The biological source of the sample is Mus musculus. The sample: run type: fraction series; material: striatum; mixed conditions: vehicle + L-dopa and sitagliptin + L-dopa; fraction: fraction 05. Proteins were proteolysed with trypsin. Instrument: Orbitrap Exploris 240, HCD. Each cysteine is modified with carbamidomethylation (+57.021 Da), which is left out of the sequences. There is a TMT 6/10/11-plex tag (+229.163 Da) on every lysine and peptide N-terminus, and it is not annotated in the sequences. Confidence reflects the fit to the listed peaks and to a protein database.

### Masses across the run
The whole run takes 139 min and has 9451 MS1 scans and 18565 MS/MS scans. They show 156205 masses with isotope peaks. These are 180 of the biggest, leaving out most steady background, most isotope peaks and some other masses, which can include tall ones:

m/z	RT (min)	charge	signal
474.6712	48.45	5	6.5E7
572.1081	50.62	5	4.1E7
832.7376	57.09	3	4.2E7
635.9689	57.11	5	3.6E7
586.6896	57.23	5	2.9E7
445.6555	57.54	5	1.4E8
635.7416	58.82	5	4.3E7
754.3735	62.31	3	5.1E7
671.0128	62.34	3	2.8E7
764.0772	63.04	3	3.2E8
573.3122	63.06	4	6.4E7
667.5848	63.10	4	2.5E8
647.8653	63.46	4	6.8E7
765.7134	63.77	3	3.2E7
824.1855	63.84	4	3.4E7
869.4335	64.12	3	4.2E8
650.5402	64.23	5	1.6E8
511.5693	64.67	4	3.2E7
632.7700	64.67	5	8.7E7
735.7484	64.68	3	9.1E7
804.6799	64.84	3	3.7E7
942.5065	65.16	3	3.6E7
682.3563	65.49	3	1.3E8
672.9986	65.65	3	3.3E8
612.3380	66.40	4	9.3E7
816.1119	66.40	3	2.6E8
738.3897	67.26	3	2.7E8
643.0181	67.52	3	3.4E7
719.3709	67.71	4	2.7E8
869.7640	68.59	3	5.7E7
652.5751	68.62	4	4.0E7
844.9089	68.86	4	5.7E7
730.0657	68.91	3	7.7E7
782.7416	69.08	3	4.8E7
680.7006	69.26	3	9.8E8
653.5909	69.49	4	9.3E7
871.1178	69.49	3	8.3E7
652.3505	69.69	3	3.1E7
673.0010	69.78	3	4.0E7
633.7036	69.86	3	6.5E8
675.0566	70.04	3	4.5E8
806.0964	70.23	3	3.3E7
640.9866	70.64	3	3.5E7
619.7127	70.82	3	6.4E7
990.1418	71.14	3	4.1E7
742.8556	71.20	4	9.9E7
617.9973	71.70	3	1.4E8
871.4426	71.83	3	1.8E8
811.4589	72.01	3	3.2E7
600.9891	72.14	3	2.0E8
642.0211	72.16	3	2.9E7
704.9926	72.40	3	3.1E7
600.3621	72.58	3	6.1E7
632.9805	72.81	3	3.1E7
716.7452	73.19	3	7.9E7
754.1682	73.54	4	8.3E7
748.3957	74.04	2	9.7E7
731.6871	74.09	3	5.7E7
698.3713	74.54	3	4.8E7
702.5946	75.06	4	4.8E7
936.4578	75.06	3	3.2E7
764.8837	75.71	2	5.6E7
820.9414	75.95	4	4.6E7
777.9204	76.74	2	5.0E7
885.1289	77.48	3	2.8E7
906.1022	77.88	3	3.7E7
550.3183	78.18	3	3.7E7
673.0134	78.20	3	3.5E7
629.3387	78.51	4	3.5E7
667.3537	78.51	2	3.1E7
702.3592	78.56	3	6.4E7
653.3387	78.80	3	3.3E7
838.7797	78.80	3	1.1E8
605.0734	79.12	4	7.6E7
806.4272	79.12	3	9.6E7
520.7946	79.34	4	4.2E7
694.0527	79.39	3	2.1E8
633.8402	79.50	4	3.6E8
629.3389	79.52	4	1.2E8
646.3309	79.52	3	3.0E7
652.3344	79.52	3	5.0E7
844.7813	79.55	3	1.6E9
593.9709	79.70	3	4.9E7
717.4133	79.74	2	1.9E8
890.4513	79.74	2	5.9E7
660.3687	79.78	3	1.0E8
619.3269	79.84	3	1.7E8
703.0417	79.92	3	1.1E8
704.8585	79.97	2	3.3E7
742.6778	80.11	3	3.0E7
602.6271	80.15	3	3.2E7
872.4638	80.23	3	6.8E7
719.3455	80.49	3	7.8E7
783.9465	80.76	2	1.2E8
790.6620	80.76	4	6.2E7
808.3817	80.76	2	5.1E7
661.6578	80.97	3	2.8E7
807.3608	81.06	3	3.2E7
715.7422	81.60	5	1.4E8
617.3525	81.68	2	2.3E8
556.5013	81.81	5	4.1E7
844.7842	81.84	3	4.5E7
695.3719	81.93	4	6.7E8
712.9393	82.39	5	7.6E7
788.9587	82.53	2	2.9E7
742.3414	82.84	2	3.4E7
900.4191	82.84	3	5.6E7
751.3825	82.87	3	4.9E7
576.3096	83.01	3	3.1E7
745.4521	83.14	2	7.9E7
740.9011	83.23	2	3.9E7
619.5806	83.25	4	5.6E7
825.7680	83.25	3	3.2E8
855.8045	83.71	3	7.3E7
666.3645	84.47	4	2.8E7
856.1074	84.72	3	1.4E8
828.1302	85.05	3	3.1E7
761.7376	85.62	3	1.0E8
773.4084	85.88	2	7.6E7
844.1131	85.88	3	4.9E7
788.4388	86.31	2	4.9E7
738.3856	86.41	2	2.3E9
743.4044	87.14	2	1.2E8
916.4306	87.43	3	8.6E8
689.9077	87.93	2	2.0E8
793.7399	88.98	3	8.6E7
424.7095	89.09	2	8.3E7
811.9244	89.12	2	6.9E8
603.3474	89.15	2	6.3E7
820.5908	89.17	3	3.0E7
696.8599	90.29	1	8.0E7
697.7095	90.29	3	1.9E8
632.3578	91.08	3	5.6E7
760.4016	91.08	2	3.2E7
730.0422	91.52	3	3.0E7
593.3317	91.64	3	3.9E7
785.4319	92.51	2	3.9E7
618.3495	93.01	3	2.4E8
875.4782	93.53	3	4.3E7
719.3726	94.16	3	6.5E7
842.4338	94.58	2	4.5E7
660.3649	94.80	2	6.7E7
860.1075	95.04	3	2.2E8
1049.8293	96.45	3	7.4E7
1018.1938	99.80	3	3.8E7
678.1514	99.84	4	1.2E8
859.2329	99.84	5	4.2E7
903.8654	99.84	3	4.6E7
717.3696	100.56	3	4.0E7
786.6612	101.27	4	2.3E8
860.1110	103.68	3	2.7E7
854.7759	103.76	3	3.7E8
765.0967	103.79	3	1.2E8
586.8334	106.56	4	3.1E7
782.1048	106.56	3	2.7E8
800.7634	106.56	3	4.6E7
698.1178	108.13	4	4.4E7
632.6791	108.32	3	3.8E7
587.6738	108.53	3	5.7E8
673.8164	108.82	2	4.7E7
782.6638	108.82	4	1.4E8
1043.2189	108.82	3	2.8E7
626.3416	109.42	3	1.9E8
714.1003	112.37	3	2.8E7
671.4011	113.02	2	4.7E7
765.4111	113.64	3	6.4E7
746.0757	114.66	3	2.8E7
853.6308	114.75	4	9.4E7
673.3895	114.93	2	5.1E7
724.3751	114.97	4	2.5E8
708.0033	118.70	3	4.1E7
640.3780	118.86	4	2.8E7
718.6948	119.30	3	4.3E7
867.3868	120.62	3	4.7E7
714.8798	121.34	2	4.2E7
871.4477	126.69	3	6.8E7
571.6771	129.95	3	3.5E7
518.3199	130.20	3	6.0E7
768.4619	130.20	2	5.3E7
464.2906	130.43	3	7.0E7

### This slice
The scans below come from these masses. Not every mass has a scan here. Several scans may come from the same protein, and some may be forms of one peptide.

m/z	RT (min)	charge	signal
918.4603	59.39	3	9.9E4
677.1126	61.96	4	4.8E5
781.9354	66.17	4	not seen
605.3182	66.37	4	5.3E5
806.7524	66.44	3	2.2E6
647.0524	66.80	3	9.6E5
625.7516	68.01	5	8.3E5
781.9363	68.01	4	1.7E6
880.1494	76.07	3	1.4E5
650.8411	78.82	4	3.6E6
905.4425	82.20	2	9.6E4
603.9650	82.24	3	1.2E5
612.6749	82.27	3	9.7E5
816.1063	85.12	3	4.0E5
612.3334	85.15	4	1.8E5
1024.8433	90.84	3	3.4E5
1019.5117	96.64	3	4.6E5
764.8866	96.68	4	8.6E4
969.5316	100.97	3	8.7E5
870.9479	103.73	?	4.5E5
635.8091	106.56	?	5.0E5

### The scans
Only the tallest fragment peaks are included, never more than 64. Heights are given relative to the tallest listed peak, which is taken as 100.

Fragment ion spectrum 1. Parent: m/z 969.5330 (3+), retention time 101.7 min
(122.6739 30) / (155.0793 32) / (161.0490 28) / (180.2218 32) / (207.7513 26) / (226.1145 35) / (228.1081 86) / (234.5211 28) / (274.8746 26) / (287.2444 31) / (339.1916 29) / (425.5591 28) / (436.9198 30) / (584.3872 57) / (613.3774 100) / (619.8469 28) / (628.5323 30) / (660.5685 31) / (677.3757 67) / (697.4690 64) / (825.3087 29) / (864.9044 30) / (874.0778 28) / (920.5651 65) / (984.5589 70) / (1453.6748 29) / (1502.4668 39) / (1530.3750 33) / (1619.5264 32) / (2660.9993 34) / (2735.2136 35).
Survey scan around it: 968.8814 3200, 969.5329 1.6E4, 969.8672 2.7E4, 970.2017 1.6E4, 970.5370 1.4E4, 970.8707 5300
What each peak is: y4 677.3757, y4^2 339.1916, y7 984.5589, b3 584.3872, b4 697.4690, y4-CH4SO 613.3774, y7-CH4SO 920.5651, int PGA 226.1145
Potential peptides:
  QILLGPNTGLSGGM[Oxidation]PGALPPLPGKM[Oxidation]	60%
  none of these	40%
From: Mitochondrial import receptor subunit TOM22 homolog (Tomm22, Q9CPQ3), if the peptide is right

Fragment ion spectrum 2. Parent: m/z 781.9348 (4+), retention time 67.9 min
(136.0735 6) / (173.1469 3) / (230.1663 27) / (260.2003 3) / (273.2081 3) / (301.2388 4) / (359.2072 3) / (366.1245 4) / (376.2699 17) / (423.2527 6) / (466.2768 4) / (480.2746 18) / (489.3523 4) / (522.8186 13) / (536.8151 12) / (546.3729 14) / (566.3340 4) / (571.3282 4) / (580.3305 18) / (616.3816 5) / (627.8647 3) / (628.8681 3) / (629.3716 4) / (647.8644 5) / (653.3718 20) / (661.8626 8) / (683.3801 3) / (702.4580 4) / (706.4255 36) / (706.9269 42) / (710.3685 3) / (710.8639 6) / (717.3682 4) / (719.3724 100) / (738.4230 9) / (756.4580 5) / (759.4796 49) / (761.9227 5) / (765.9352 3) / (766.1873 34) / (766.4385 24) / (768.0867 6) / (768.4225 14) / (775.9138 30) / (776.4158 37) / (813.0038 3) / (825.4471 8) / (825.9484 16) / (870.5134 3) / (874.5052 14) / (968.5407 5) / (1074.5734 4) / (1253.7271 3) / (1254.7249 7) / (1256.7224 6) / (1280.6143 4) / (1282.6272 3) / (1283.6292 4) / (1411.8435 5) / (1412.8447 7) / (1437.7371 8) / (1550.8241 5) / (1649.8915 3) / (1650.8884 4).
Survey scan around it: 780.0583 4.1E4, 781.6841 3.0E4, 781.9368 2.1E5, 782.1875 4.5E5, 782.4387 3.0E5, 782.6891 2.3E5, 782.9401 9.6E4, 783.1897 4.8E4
What each peak is: y1 376.2699, y2 489.3523, y3 546.3729, y5 702.4580, y6 759.4796, y7 874.5052, y8^2 616.3816, y10^2 738.4230, b1 359.2072, b3^2 423.2527, b4^2 480.2746, b5^2 536.8151, b6^2 580.3305, b7^2 661.8626, b8 1437.7371, b8^2 719.3724, b9 1550.8241, b9^2 775.9138, b10 1649.8915, b10^2 825.4471, y10-CH4SO 1411.8435, y10-CH4SO^2 706.4255, b6-H2O^2 571.3282, b8-H2O^2 710.3685, b8-NH3^2 710.8639, parent-CH4SO^4 765.9352, int SYD 366.1245, int PM[Oxidation]KN[Deamidated] 717.3682, immonium Y 136.0735, whole tag 230.1663, y10-CH4SO^2 iso1 706.9269, b9^2 iso1 776.4158, b10^2 iso1 825.9484, y10-CH4SO iso1 1412.8447, b10 iso1 1650.8884
Potential peptides:
  EKENLSYDLVPM[Oxidation]KN[Deamidated]GGVGIK	95%
From: Heat shock protein 105 kDa (Hsph1, Q61699)

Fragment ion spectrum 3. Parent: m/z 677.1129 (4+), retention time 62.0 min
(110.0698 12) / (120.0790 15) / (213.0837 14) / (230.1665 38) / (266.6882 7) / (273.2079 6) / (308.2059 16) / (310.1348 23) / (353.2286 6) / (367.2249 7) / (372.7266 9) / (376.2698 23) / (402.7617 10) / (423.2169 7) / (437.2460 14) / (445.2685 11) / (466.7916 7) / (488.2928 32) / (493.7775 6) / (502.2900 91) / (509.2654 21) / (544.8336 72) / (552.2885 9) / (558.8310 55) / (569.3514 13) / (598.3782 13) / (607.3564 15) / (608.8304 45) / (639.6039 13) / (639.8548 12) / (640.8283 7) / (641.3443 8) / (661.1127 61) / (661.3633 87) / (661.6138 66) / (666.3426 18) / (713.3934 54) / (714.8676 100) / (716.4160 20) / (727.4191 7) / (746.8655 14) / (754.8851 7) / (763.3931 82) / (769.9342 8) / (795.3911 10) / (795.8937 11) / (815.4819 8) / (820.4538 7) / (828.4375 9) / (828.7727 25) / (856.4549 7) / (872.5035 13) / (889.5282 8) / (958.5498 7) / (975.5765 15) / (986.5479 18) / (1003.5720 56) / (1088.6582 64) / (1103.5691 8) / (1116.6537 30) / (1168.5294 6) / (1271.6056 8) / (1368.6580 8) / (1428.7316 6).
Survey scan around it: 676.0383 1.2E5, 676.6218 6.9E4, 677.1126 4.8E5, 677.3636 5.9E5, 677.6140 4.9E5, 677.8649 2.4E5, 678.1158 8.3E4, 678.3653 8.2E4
What each peak is: y1 376.2698, y2^2 266.6882, y8^2 640.8283, y10^2 746.8655, y11^2 795.3911, b4^2 367.2249, b6 889.5282, b6^2 445.2685, b7 1003.5720, b7^2 502.2900, b8 1116.6537, b8^2 558.8310, b9^2 607.3564, b11^2 713.3934, b12^2 769.9342, b13^2 820.4538, y7-CH4SO 1103.5691, y8-CH4SO^2 608.8304, y10-CH4SO 1428.7316, y10-CH4SO^2 714.8676, y11-CH4SO^2 763.3931, b3-NH3 569.3514, b4-NH3 716.4160, b5-NH3 815.4819, b6-NH3 872.5035, b7-NH3 986.5479, b7-NH3^2 493.7775, a7 975.5765, a8 1088.6582, parent-CH4SO^4 661.1127, int PPD 310.1348, int LPPD 423.2169, immonium F 120.0790, whole tag 230.1665, parent-CH4SO^4 iso1 661.3633, parent-CH4SO^4 iso2 661.6138, y11^2 iso1 795.8937
Potential peptides:
  SRLFVGNLPPDITEEEM[Oxidation]RK	99%
From: Non-POU domain-containing octamer-binding protein (Nono, Q99K48)

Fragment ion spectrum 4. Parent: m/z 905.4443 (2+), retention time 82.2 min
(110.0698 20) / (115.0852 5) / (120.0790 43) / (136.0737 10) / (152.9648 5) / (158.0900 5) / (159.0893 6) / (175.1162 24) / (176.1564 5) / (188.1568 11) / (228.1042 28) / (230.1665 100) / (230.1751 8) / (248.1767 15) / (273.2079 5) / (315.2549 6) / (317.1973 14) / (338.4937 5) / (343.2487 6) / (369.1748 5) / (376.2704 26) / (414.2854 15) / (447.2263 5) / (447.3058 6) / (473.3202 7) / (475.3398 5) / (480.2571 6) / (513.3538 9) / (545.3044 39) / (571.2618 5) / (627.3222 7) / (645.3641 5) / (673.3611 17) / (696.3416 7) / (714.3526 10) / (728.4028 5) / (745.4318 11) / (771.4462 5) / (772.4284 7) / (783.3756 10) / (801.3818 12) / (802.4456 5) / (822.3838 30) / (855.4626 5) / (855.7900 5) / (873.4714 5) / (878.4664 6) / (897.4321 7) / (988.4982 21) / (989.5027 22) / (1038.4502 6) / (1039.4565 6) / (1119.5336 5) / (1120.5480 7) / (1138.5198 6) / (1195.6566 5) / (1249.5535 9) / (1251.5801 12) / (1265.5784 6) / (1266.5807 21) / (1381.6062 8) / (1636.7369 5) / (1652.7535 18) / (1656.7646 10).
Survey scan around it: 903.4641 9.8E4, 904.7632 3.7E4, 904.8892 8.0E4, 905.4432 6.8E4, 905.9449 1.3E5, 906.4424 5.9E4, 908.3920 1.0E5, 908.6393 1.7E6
What each peak is: y1 175.1162, y4 447.2263, y7 822.3838, y9 1038.4502, y11 1265.5784, b1 317.1973, b3 545.3044, b4 673.3611, b5 772.4284, b6 873.4714, b7 988.4982, b8 1119.5336, y1-NH3 158.0900, b6-H2O 855.4626, a4 645.3641, whole tag 230.1665, b7 iso1 989.5027, y9 iso1 1039.4565
Potential peptides:
  SLDQVTDMMIANSR	99%
From: Partitioning defective 6 homolog beta (Pard6b, Q9JK83)

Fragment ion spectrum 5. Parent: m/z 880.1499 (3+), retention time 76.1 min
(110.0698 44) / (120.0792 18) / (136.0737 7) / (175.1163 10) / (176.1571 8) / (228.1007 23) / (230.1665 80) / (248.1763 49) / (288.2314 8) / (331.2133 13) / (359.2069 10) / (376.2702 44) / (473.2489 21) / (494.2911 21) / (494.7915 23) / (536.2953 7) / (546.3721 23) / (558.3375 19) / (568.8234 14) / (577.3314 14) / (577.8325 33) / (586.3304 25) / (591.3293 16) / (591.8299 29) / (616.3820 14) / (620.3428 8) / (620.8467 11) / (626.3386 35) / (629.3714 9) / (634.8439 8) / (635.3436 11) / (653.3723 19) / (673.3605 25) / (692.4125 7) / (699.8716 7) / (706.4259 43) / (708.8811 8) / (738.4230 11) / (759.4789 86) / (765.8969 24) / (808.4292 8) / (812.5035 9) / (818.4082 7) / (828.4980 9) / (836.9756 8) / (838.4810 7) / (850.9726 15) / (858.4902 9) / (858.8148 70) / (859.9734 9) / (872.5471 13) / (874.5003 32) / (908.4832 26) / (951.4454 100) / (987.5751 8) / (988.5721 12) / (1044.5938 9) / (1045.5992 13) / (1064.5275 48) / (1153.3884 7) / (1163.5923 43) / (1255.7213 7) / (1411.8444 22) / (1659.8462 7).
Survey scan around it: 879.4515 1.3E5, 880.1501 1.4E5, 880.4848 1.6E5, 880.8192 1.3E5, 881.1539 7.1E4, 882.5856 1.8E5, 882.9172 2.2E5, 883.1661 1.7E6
Compared with scan 2, this peptide measures about 486.28 Da lighter. Shared peaks include scan 2's b1, y1, y3, y6, y7, y8^2 and y10^2. Shifted by that mass: scan 2's b8 to 951.4454 (b6 here), b9 to 1064.5275 (b7 here), b10 to 1163.5923 (b8 here).
What each peak is: y1 376.2702, y3 546.3721, y6 759.4789, y7 874.5003, y8^2 616.3820, y10^2 738.4230, b1 359.2069, b2 473.2489, b3 586.3304, b4 673.3605, b6 951.4454, b7 1064.5275, b8 1163.5923, y10-CH4SO 1411.8444, y10-CH4SO^2 706.4259, b5-H2O 818.4082, a1 331.2133, a3 558.3375, parent-CH4SO^3 858.8148, immonium Y 136.0737, whole tag 230.1665
Potential peptides:
  ENLSYDLVPM[Oxidation]KN[Deamidated]GGVGIK	90%
From: Heat shock protein 105 kDa (Hsph1, Q61699)

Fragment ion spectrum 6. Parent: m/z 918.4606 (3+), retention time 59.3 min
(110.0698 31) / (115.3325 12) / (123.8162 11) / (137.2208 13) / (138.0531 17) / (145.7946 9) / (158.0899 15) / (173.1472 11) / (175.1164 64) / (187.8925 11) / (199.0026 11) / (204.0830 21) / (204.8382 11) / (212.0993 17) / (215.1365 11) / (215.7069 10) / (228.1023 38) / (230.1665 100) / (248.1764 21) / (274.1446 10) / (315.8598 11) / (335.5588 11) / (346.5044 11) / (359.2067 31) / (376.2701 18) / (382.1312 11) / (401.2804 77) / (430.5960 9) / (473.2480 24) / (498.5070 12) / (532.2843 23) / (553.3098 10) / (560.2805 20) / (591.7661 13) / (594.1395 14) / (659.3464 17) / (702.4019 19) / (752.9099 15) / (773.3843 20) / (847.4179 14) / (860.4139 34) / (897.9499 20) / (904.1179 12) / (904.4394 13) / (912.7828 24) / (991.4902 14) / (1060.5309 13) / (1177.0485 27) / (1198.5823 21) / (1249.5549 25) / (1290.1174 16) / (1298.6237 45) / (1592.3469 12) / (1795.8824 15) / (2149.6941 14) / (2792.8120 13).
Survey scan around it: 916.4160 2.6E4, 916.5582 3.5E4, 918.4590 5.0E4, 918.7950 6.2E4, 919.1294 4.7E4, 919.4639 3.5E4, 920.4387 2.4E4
What each peak is: y1 175.1164, y3 401.2804, y6 702.4019, y10 1249.5549, y12^2 847.4179, y13^2 897.9499, b1 359.2067, b2 473.2480, b3 560.2805, b4 659.3464, b5 773.3843, b6 860.4139, b8 1060.5309, b10^2 752.9099, b17^2 1177.0485, y1-NH3 158.0899, a3 532.2843, parent-NH3^3 912.7828, whole tag 230.1665
Potential peptides:
  ENSVNSVTSKCEEESVDLLR	99%
From: Pseudouridylate synthase PUS7L (Pus7l, Q8CE46)

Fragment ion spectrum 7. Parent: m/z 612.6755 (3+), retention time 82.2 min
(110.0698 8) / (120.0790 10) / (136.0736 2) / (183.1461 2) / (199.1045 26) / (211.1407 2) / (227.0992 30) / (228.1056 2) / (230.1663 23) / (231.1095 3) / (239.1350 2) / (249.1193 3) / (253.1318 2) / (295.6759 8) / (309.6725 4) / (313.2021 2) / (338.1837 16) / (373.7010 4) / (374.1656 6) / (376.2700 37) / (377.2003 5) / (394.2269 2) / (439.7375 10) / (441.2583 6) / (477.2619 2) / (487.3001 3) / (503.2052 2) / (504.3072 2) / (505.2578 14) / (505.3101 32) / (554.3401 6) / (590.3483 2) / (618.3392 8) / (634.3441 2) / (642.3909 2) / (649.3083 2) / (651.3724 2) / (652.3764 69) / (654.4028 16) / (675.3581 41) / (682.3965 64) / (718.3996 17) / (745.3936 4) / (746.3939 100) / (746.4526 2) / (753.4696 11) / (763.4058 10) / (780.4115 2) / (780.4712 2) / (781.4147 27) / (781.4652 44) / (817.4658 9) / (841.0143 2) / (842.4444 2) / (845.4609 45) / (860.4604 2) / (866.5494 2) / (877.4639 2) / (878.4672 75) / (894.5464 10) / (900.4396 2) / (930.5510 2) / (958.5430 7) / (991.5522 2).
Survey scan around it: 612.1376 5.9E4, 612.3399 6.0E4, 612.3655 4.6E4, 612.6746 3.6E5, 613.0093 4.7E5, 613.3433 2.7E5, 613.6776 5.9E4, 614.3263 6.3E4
What each peak is: y1 376.2700, y2 505.3101, y3 652.3764, y4 781.4147, y5 878.4672, y5^2 439.7375, y6 991.5522, b1 377.2003, b2 505.2578, b3 618.3392, b4 675.3581, b5 746.3939, b6 845.4609, b7 958.5430, y2-H2O 487.3001, y4-H2O 763.4058, y5-H2O 860.4604, b2-CH4SO 441.2583, b3-CH4SO 554.3401, b5-CH4SO 682.3965, b6-CH4SO 781.4652, b7-CH4SO 894.5464, a2 477.2619, a3 590.3483, a5 718.3996, a6 817.4658, a7 930.5510, int LP-CO 183.1461, int PE-CO 199.1045, int LP 211.1407, int PE 227.0992, int PEF 374.1656, int PEFE 503.2052, immonium F 120.0790, whole tag 230.1663
Potential peptides:
  M[Oxidation]QLGAVLPEFEK	99%
From: Solute carrier family 25 member 16 (Slc25a16, Q8C0K5)

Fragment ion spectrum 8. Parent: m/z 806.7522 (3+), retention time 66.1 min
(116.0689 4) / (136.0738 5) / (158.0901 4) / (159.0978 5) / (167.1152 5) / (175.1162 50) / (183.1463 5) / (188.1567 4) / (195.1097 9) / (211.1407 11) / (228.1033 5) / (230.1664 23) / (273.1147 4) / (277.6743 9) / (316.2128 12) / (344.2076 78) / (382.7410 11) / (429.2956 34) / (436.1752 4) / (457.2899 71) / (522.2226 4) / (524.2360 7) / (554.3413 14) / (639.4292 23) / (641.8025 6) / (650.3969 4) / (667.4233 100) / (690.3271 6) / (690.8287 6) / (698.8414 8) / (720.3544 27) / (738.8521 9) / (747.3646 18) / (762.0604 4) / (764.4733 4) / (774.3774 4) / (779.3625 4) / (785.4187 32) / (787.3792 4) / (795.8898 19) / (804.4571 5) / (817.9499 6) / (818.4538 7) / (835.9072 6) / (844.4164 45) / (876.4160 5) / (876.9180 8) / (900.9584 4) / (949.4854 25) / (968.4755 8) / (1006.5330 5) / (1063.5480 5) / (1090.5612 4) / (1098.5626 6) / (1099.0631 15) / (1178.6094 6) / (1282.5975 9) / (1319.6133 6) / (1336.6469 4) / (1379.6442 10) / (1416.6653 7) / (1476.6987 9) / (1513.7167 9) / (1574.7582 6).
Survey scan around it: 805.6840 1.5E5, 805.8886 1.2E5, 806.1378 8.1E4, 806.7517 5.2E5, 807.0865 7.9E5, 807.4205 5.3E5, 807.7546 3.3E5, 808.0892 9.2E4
What each peak is: y1 175.1162, y4 524.2360, y14^2 779.3625, y16^2 876.4160, b1 344.2076, b2 457.2899, b3 554.3413, b4 667.4233, b5 764.4733, b14^2 817.9499, y1-NH3 158.0901, y2-NH3 273.1147, y3-NH3 436.1752, y6-CH4SO 720.3544, y14-CH4SO^2 747.3646, y16-CH4SO^2 844.4164, b4-NH3 650.3969, a1 316.2128, a2 429.2956, a4 639.4292, parent-CH4SO^3 785.4187, int PP-CO 167.1152, int LP-CO 183.1463, int PP 195.1097, int LP 211.1407, immonium Y 136.0738, whole tag 230.1664, b14^2 iso1 818.4538, y16^2 iso1 876.9180
Potential peptides:
  NLPLPPPPPPRGGDLM[Oxidation]AYDR	90%
From: Heterogeneous nuclear ribonucleoprotein K (Hnrnpk, P61979)

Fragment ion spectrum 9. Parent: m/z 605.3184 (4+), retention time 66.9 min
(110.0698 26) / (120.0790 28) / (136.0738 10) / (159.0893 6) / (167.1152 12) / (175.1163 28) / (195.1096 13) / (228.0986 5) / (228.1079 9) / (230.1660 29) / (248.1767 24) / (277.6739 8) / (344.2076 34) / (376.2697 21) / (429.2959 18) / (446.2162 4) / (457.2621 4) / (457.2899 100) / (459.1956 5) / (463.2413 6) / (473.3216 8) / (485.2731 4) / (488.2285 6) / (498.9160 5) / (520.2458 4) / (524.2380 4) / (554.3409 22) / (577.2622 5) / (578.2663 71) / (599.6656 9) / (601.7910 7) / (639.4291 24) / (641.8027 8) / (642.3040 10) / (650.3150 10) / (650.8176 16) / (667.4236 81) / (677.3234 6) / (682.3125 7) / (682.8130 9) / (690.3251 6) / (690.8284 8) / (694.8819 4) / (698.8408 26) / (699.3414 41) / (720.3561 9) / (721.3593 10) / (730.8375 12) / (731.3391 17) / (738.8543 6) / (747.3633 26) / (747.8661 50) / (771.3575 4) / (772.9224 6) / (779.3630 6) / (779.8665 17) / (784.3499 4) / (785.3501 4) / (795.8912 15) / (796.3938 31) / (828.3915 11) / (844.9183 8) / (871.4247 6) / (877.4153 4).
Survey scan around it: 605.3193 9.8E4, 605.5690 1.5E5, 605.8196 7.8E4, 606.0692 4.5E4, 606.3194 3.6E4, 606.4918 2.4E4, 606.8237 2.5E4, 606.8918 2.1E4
Same neutral mass as scan 8, in a different charge state. Recurring here: that scan's b1, b2, b3, b4, y1, y4 and y14^2.
What each peak is: y1 175.1163, y4 524.2380, y6 784.3499, y12^2 682.3125, y13^2 730.8375, y14^2 779.3630, b1 344.2076, b2 457.2899, b3 554.3409, b4 667.4236, y6-CH4SO 720.3561, y12-CH4SO^2 650.3150, y13-CH4SO^2 698.8408, y14-CH4SO^2 747.3633, a2 429.2959, a4 639.4291, immonium Y 136.0738, whole tag 230.1660, y12-CH4SO^2 iso1 650.8176, y12^2 iso1 682.8130, y13-CH4SO^2 iso1 699.3414, y13^2 iso1 731.3391
Potential peptides:
  NLPLPPPPPPRGGDLM[Oxidation]AYDR	90%
From: Heterogeneous nuclear ribonucleoprotein K (Hnrnpk, P61979)

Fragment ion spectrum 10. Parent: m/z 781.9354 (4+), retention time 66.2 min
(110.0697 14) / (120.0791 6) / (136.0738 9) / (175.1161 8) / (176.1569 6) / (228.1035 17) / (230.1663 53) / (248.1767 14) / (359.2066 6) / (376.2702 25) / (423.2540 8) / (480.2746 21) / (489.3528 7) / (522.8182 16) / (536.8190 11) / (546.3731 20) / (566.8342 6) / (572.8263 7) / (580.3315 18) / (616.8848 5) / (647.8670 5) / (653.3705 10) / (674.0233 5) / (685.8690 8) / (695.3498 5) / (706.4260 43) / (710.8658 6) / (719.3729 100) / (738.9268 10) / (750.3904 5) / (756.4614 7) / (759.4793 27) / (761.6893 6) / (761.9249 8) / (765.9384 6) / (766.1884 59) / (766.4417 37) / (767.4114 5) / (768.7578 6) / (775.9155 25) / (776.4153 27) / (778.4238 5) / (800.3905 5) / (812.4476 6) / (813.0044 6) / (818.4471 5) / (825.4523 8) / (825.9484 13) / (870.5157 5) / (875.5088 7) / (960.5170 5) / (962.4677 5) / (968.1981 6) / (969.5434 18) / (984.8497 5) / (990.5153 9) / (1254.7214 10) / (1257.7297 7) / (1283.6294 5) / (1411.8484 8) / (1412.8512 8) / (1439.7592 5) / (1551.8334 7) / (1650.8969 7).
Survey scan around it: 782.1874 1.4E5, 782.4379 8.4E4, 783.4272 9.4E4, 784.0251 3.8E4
The same precursor as scan 2, but 2 min earlier. Recurring here: scan 2's b6^2, b8^2, b9^2, b10^2, y1, y2, y3 and y6.
What each peak is: y1 376.2702, y2 489.3528, y3 546.3731, y6 759.4793, b1 359.2066, b3^2 423.2540, b4^2 480.2746, b5^2 536.8190, b6^2 580.3315, b8^2 719.3729, b9^2 775.9155, b10^2 825.4523, y10-CH4SO 1411.8484, b8-NH3^2 710.8658, parent-CH4SO^4 765.9384, immonium Y 136.0738, whole tag 230.1663, b9^2 iso1 776.4153, b10^2 iso1 825.9484, y10-CH4SO iso1 1412.8512
Potential peptides:
  EKENLSYDLVPM[Oxidation]KN[Deamidated]GGVGIK	90%
From: Heat shock protein 105 kDa (Hsph1, Q61699)

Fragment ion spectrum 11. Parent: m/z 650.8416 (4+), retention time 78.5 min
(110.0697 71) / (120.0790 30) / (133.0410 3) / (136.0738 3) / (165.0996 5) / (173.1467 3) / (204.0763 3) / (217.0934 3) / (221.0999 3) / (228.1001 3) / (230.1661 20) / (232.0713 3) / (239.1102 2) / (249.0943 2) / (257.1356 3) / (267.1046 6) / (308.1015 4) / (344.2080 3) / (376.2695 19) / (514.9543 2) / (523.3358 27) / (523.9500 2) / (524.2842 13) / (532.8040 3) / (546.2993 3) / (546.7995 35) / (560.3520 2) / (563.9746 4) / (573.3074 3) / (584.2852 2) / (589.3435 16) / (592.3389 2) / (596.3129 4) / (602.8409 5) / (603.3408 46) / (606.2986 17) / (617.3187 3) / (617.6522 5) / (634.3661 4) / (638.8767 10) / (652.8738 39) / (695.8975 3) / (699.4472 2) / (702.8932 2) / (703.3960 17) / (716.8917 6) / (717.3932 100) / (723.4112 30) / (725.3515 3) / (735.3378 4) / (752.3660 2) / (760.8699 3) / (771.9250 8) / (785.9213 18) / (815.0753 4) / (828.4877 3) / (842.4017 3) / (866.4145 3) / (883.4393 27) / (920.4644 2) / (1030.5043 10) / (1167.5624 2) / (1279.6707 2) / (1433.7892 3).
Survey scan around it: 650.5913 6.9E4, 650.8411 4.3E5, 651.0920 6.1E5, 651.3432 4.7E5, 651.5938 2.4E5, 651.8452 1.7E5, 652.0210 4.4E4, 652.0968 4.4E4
What each peak is: y1 376.2695, y2 523.3358, y4 723.4112, y5 883.4393, y6 1030.5043, y7 1167.5624, y7^2 584.2852, b1 344.2080, b3 606.2986, b4 735.3378, b5^2 546.7995, b6^2 603.3408, b7^2 652.8738, b8 1433.7892, b8^2 717.3932, b9^2 785.9213, b9^3 524.2842, b10^3 573.3074, y3-H2O 634.3661, y5-NH3 866.4145, int CA-CO 204.0763, int CA 232.0713, int EH-CO 239.1102, int EH-H2O 249.0943, int EH 267.1046, int FC 308.1015, int EKLV 699.4472, immonium H 110.0697, immonium F 120.0790, immonium C(cam) 133.0410, whole tag 230.1661
Potential peptides:
  NFDEKLVEHFCAEFK	99%
From: Heat shock protein 105 kDa (Hsph1, Q61699)

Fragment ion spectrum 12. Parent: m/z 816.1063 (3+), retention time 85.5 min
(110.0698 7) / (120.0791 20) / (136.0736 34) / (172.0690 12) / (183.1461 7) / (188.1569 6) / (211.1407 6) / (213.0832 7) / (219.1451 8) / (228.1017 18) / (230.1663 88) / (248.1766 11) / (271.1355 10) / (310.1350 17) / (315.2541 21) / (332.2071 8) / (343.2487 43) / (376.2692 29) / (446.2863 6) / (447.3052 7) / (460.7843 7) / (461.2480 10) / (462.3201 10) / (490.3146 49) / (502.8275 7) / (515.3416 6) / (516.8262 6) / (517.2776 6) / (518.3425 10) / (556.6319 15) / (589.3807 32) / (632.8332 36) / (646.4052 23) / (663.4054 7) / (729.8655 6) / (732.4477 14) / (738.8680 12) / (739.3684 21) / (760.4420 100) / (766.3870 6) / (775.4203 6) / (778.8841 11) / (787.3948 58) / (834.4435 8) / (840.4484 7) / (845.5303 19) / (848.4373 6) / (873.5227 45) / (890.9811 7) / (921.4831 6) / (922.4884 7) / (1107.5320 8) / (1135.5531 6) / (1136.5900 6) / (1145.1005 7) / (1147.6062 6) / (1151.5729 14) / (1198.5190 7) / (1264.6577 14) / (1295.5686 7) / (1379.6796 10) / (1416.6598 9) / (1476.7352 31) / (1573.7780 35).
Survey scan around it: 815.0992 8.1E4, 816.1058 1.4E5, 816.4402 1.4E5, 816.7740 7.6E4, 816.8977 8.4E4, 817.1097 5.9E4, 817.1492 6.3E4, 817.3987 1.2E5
What each peak is: y1 376.2692, y3 663.4054, y3^2 332.2071, y5 921.4831, y5^2 461.2480, y7 1151.5729, y8 1264.6577, y8^2 632.8332, y9 1379.6796, y10 1476.7352, y10^2 738.8680, y11 1573.7780, y11^2 787.3948, b1 343.2487, b2 490.3146, b3 589.3807, b4 646.4052, b5 760.4420, b6 873.5227, y2-NH3 515.3416, y4-NH3 775.4203, y10-H2O^2 729.8655, y11-NH3^2 778.8841, a1 315.2541, a2 462.3201, a5 732.4477, a6 845.5303, int GN 172.0690, int LP-CO 183.1461, int LP 211.1407, int PD 213.0832, int VGN 271.1355, int PPD 310.1350, immonium F 120.0791, whole tag 230.1663, y10^2 iso1 739.3684, y5 iso1 922.4884
Potential peptides:
  LFVGNLPPDITEEEMRK	99%
From: Non-POU domain-containing octamer-binding protein (Nono, Q99K48)

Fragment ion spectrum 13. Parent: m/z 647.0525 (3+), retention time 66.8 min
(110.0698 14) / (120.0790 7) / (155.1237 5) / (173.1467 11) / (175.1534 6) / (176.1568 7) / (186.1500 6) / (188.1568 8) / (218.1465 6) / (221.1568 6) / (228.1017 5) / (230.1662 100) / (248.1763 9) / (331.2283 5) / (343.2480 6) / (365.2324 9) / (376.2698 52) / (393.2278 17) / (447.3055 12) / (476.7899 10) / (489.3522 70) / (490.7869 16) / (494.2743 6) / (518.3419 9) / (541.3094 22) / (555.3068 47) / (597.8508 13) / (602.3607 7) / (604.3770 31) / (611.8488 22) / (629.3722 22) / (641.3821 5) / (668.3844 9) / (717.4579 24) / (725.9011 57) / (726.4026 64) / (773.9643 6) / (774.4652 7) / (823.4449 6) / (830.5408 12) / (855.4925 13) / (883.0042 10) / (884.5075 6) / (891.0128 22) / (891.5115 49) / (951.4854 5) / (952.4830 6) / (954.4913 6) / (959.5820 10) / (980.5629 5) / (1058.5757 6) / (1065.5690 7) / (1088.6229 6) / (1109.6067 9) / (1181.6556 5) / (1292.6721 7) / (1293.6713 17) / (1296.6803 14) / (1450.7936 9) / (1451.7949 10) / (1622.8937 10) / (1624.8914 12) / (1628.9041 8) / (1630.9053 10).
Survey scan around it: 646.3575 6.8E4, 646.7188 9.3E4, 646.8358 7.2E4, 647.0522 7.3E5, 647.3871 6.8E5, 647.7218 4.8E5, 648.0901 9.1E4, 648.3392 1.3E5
What each peak is: y1 376.2698, y2 489.3522, y3 604.3770, y4 717.4579, y5 830.5408, y6 959.5820, y7 1088.6229, y9^2 773.9643, b1 393.2278, b2 494.2743, b4 980.5629, b4^2 490.7869, b5 1109.6067, b5^2 555.3068, b6^2 611.8488, b7^2 668.3844, b8 1450.7936, b8^2 725.9011, a1 365.2324, parent-NH3^3 641.3821, whole tag 230.1662, b8^2 iso1 726.4026, y9^2 iso1 774.4652, b8 iso1 1451.7949
Potential peptides:
  YTKEELLDIK	99%
From: Eukaryotic translation initiation factor 4E transporter (Eif4enif1, Q9EST3)

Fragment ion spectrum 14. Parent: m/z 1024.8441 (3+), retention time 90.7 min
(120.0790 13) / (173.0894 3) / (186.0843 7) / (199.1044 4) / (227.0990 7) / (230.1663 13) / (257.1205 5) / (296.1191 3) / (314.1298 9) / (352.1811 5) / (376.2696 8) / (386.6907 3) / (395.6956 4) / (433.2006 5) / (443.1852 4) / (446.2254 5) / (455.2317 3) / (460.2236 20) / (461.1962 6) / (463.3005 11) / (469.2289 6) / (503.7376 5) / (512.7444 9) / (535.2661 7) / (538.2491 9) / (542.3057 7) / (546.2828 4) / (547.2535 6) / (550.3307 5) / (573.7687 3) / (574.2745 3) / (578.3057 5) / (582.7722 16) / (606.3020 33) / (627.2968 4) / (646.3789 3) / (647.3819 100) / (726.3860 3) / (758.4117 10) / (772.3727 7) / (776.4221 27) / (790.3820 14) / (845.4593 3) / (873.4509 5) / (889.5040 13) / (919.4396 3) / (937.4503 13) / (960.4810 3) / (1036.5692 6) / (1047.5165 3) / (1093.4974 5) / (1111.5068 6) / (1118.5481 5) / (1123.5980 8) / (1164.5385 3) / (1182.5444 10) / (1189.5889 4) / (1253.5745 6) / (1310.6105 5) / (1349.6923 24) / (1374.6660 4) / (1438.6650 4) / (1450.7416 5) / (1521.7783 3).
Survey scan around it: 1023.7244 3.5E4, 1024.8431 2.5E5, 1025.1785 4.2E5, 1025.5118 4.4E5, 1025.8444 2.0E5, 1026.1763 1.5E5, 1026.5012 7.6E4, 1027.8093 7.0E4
What each peak is: y1 376.2696, y2 463.3005, y3 550.3307, y4 647.3819, y5 776.4221, y6 889.5040, y7 1036.5692, y8 1123.5980, y10 1349.6923, y11 1450.7416, y12 1521.7783, b3 535.2661, b4 606.3020, b6 790.3820, b7 937.4503, b9 1111.5068, b10 1182.5444, b11 1253.5745, b12 1310.6105, b13 1438.6650, y5-H2O 758.4117, y14-NH3^2 873.4509, b4-CH4SO 542.3057, b6-CH4SO 726.3860, b6-H2O 772.3727, b7-H2O 919.4396, b8-CH4SO 960.4810, b9-CH4SO 1047.5165, b9-H2O 1093.4974, b10-CH4SO 1118.5481, b10-H2O 1164.5385, b11-CH4SO 1189.5889, b13-CH4SO 1374.6660, a4 578.3057, int AT 173.0894, int GQ 186.0843, int TP 199.1044, int PE 227.0990, int AGQ 257.1205, int PES-H2O 296.1191, int PES 314.1298, int PESF 461.1962, int PESFI 574.2745, immonium F 120.0790, whole tag 230.1663
Potential peptides:
  GTM[Oxidation]APSFSSAAGQLATPESFIEPSSK	99%
From: mRNA-decapping enzyme 1A (Dcp1a, Q91YD3)

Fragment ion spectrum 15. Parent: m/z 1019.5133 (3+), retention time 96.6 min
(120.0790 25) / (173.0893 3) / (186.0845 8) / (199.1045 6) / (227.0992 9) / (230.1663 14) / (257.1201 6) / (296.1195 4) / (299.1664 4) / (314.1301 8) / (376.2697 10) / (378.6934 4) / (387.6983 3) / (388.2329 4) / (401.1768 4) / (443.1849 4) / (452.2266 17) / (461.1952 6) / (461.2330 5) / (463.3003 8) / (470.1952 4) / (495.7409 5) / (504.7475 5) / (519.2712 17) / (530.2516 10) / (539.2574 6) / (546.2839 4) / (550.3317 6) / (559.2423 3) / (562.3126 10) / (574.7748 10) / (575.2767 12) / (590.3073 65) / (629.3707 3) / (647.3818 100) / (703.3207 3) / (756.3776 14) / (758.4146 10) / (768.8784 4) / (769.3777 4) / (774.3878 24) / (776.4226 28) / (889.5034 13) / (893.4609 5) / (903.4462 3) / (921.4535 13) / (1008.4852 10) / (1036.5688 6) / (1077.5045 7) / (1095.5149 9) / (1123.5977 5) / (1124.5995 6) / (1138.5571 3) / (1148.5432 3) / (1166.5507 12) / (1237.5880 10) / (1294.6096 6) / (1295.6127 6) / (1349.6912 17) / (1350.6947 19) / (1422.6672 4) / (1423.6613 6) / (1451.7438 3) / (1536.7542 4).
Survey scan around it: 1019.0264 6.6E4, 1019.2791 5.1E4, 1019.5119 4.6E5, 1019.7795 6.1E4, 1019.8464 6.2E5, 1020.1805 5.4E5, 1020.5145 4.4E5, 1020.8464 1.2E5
Against scan 14, the neutral mass is about 15.99 Da lighter. Shared peaks include that scan's y2, y3, y4, y5, y6, y7, y8 and y10. Moved by the same mass: scan 14's b3 to 519.2712, b4 to 590.3073, b6 to 774.3878, b7 to 921.4535, b9 to 1095.5149.
What each peak is: y1 376.2697, y2 463.3003, y3 550.3317, y4 647.3818, y5 776.4226, y6 889.5034, y7 1036.5688, y8 1123.5977, y10 1349.6912, b2 388.2329, b3 519.2712, b4 590.3073, b6 774.3878, b7 921.4535, b8 1008.4852, b9 1095.5149, b10 1166.5507, b11 1237.5880, b12 1294.6096, b13 1422.6672, y4-H2O 629.3707, y5-H2O 758.4146, b6-H2O 756.3776, b7-H2O 903.4462, b9-H2O 1077.5045, b10-H2O 1148.5432, a4 562.3126, a7 893.4609, a10 1138.5571, int AT 173.0893, int GQ 186.0845, int TP 199.1045, int PE 227.0992, int AGQ 257.1201, int PES-H2O 296.1195, int GQL 299.1664, int PES 314.1301, int TMAP 401.1768, int PESF 461.1952, int PESFIE 703.3207, immonium F 120.0790, whole tag 230.1663, y8 iso1 1124.5995, b12 iso1 1295.6127, y10 iso1 1350.6947, b13 iso1 1423.6613
Potential peptides:
  GTMAPSFSSAAGQLATPESFIEPSSK	99%
From: mRNA-decapping enzyme 1A (Dcp1a, Q91YD3)

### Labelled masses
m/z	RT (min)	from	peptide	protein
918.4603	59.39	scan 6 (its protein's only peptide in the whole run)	ENSVNSVTSKCEEESVDLLR	Pus7l (rests on one peptide)
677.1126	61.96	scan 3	SRLFVGNLPPDITEEEM[Oxidation]RK	Nono
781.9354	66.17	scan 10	EKENLSYDLVPM[Oxidation]KN[Deamidated]GGVGIK	Hsph1
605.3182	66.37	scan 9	NLPLPPPPPPRGGDLM[Oxidation]AYDR	Hnrnpk
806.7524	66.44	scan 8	NLPLPPPPPPRGGDLM[Oxidation]AYDR	Hnrnpk
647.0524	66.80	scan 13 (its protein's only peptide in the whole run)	YTKEELLDIK	Eif4enif1 (rests on one peptide)
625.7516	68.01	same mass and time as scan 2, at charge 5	EKENLSYDLVPM[Oxidation]KN[Deamidated]GGVGIK	Hsph1
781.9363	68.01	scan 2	EKENLSYDLVPM[Oxidation]KN[Deamidated]GGVGIK	Hsph1
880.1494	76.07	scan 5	ENLSYDLVPM[Oxidation]KN[Deamidated]GGVGIK	Hsph1
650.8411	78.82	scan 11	NFDEKLVEHFCAEFK	Hsph1
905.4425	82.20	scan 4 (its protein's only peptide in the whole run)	SLDQVTDMMIANSR	Pard6b (rests on one peptide)
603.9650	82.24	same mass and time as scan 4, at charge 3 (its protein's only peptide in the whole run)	SLDQVTDMMIANSR	Pard6b (rests on one peptide)
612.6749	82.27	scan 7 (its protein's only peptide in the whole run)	M[Oxidation]QLGAVLPEFEK	Slc25a16 (rests on one peptide)
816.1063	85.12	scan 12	LFVGNLPPDITEEEMRK	Nono
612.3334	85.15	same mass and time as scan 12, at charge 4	LFVGNLPPDITEEEMRK	Nono
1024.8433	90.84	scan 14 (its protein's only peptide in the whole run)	GTM[Oxidation]APSFSSAAGQLATPESFIEPSSK	Dcp1a (rests on one peptide)
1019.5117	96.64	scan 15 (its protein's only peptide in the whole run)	GTMAPSFSSAAGQLATPESFIEPSSK	Dcp1a (rests on one peptide)
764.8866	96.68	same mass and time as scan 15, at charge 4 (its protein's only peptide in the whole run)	GTMAPSFSSAAGQLATPESFIEPSSK	Dcp1a (rests on one peptide)
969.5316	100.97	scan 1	QILLGPNTGLSGGM[Oxidation]PGALPPLPGKM[Oxidation] (uncertain)	Tomm22, if the peptide is right
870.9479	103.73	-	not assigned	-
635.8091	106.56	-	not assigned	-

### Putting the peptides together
- Scans 2, 5, 10 and 11: 3 peptides of Heat shock protein 105 kDa (Hsph1, Q61699). These scans cover residues 83-102 and 235-249 of its 858 residues.
- Scans 3 and 12: 2 peptides of Non-POU domain-containing octamer-binding protein (Nono, Q99K48). These scans cover residues 76-94 of its 473 residues.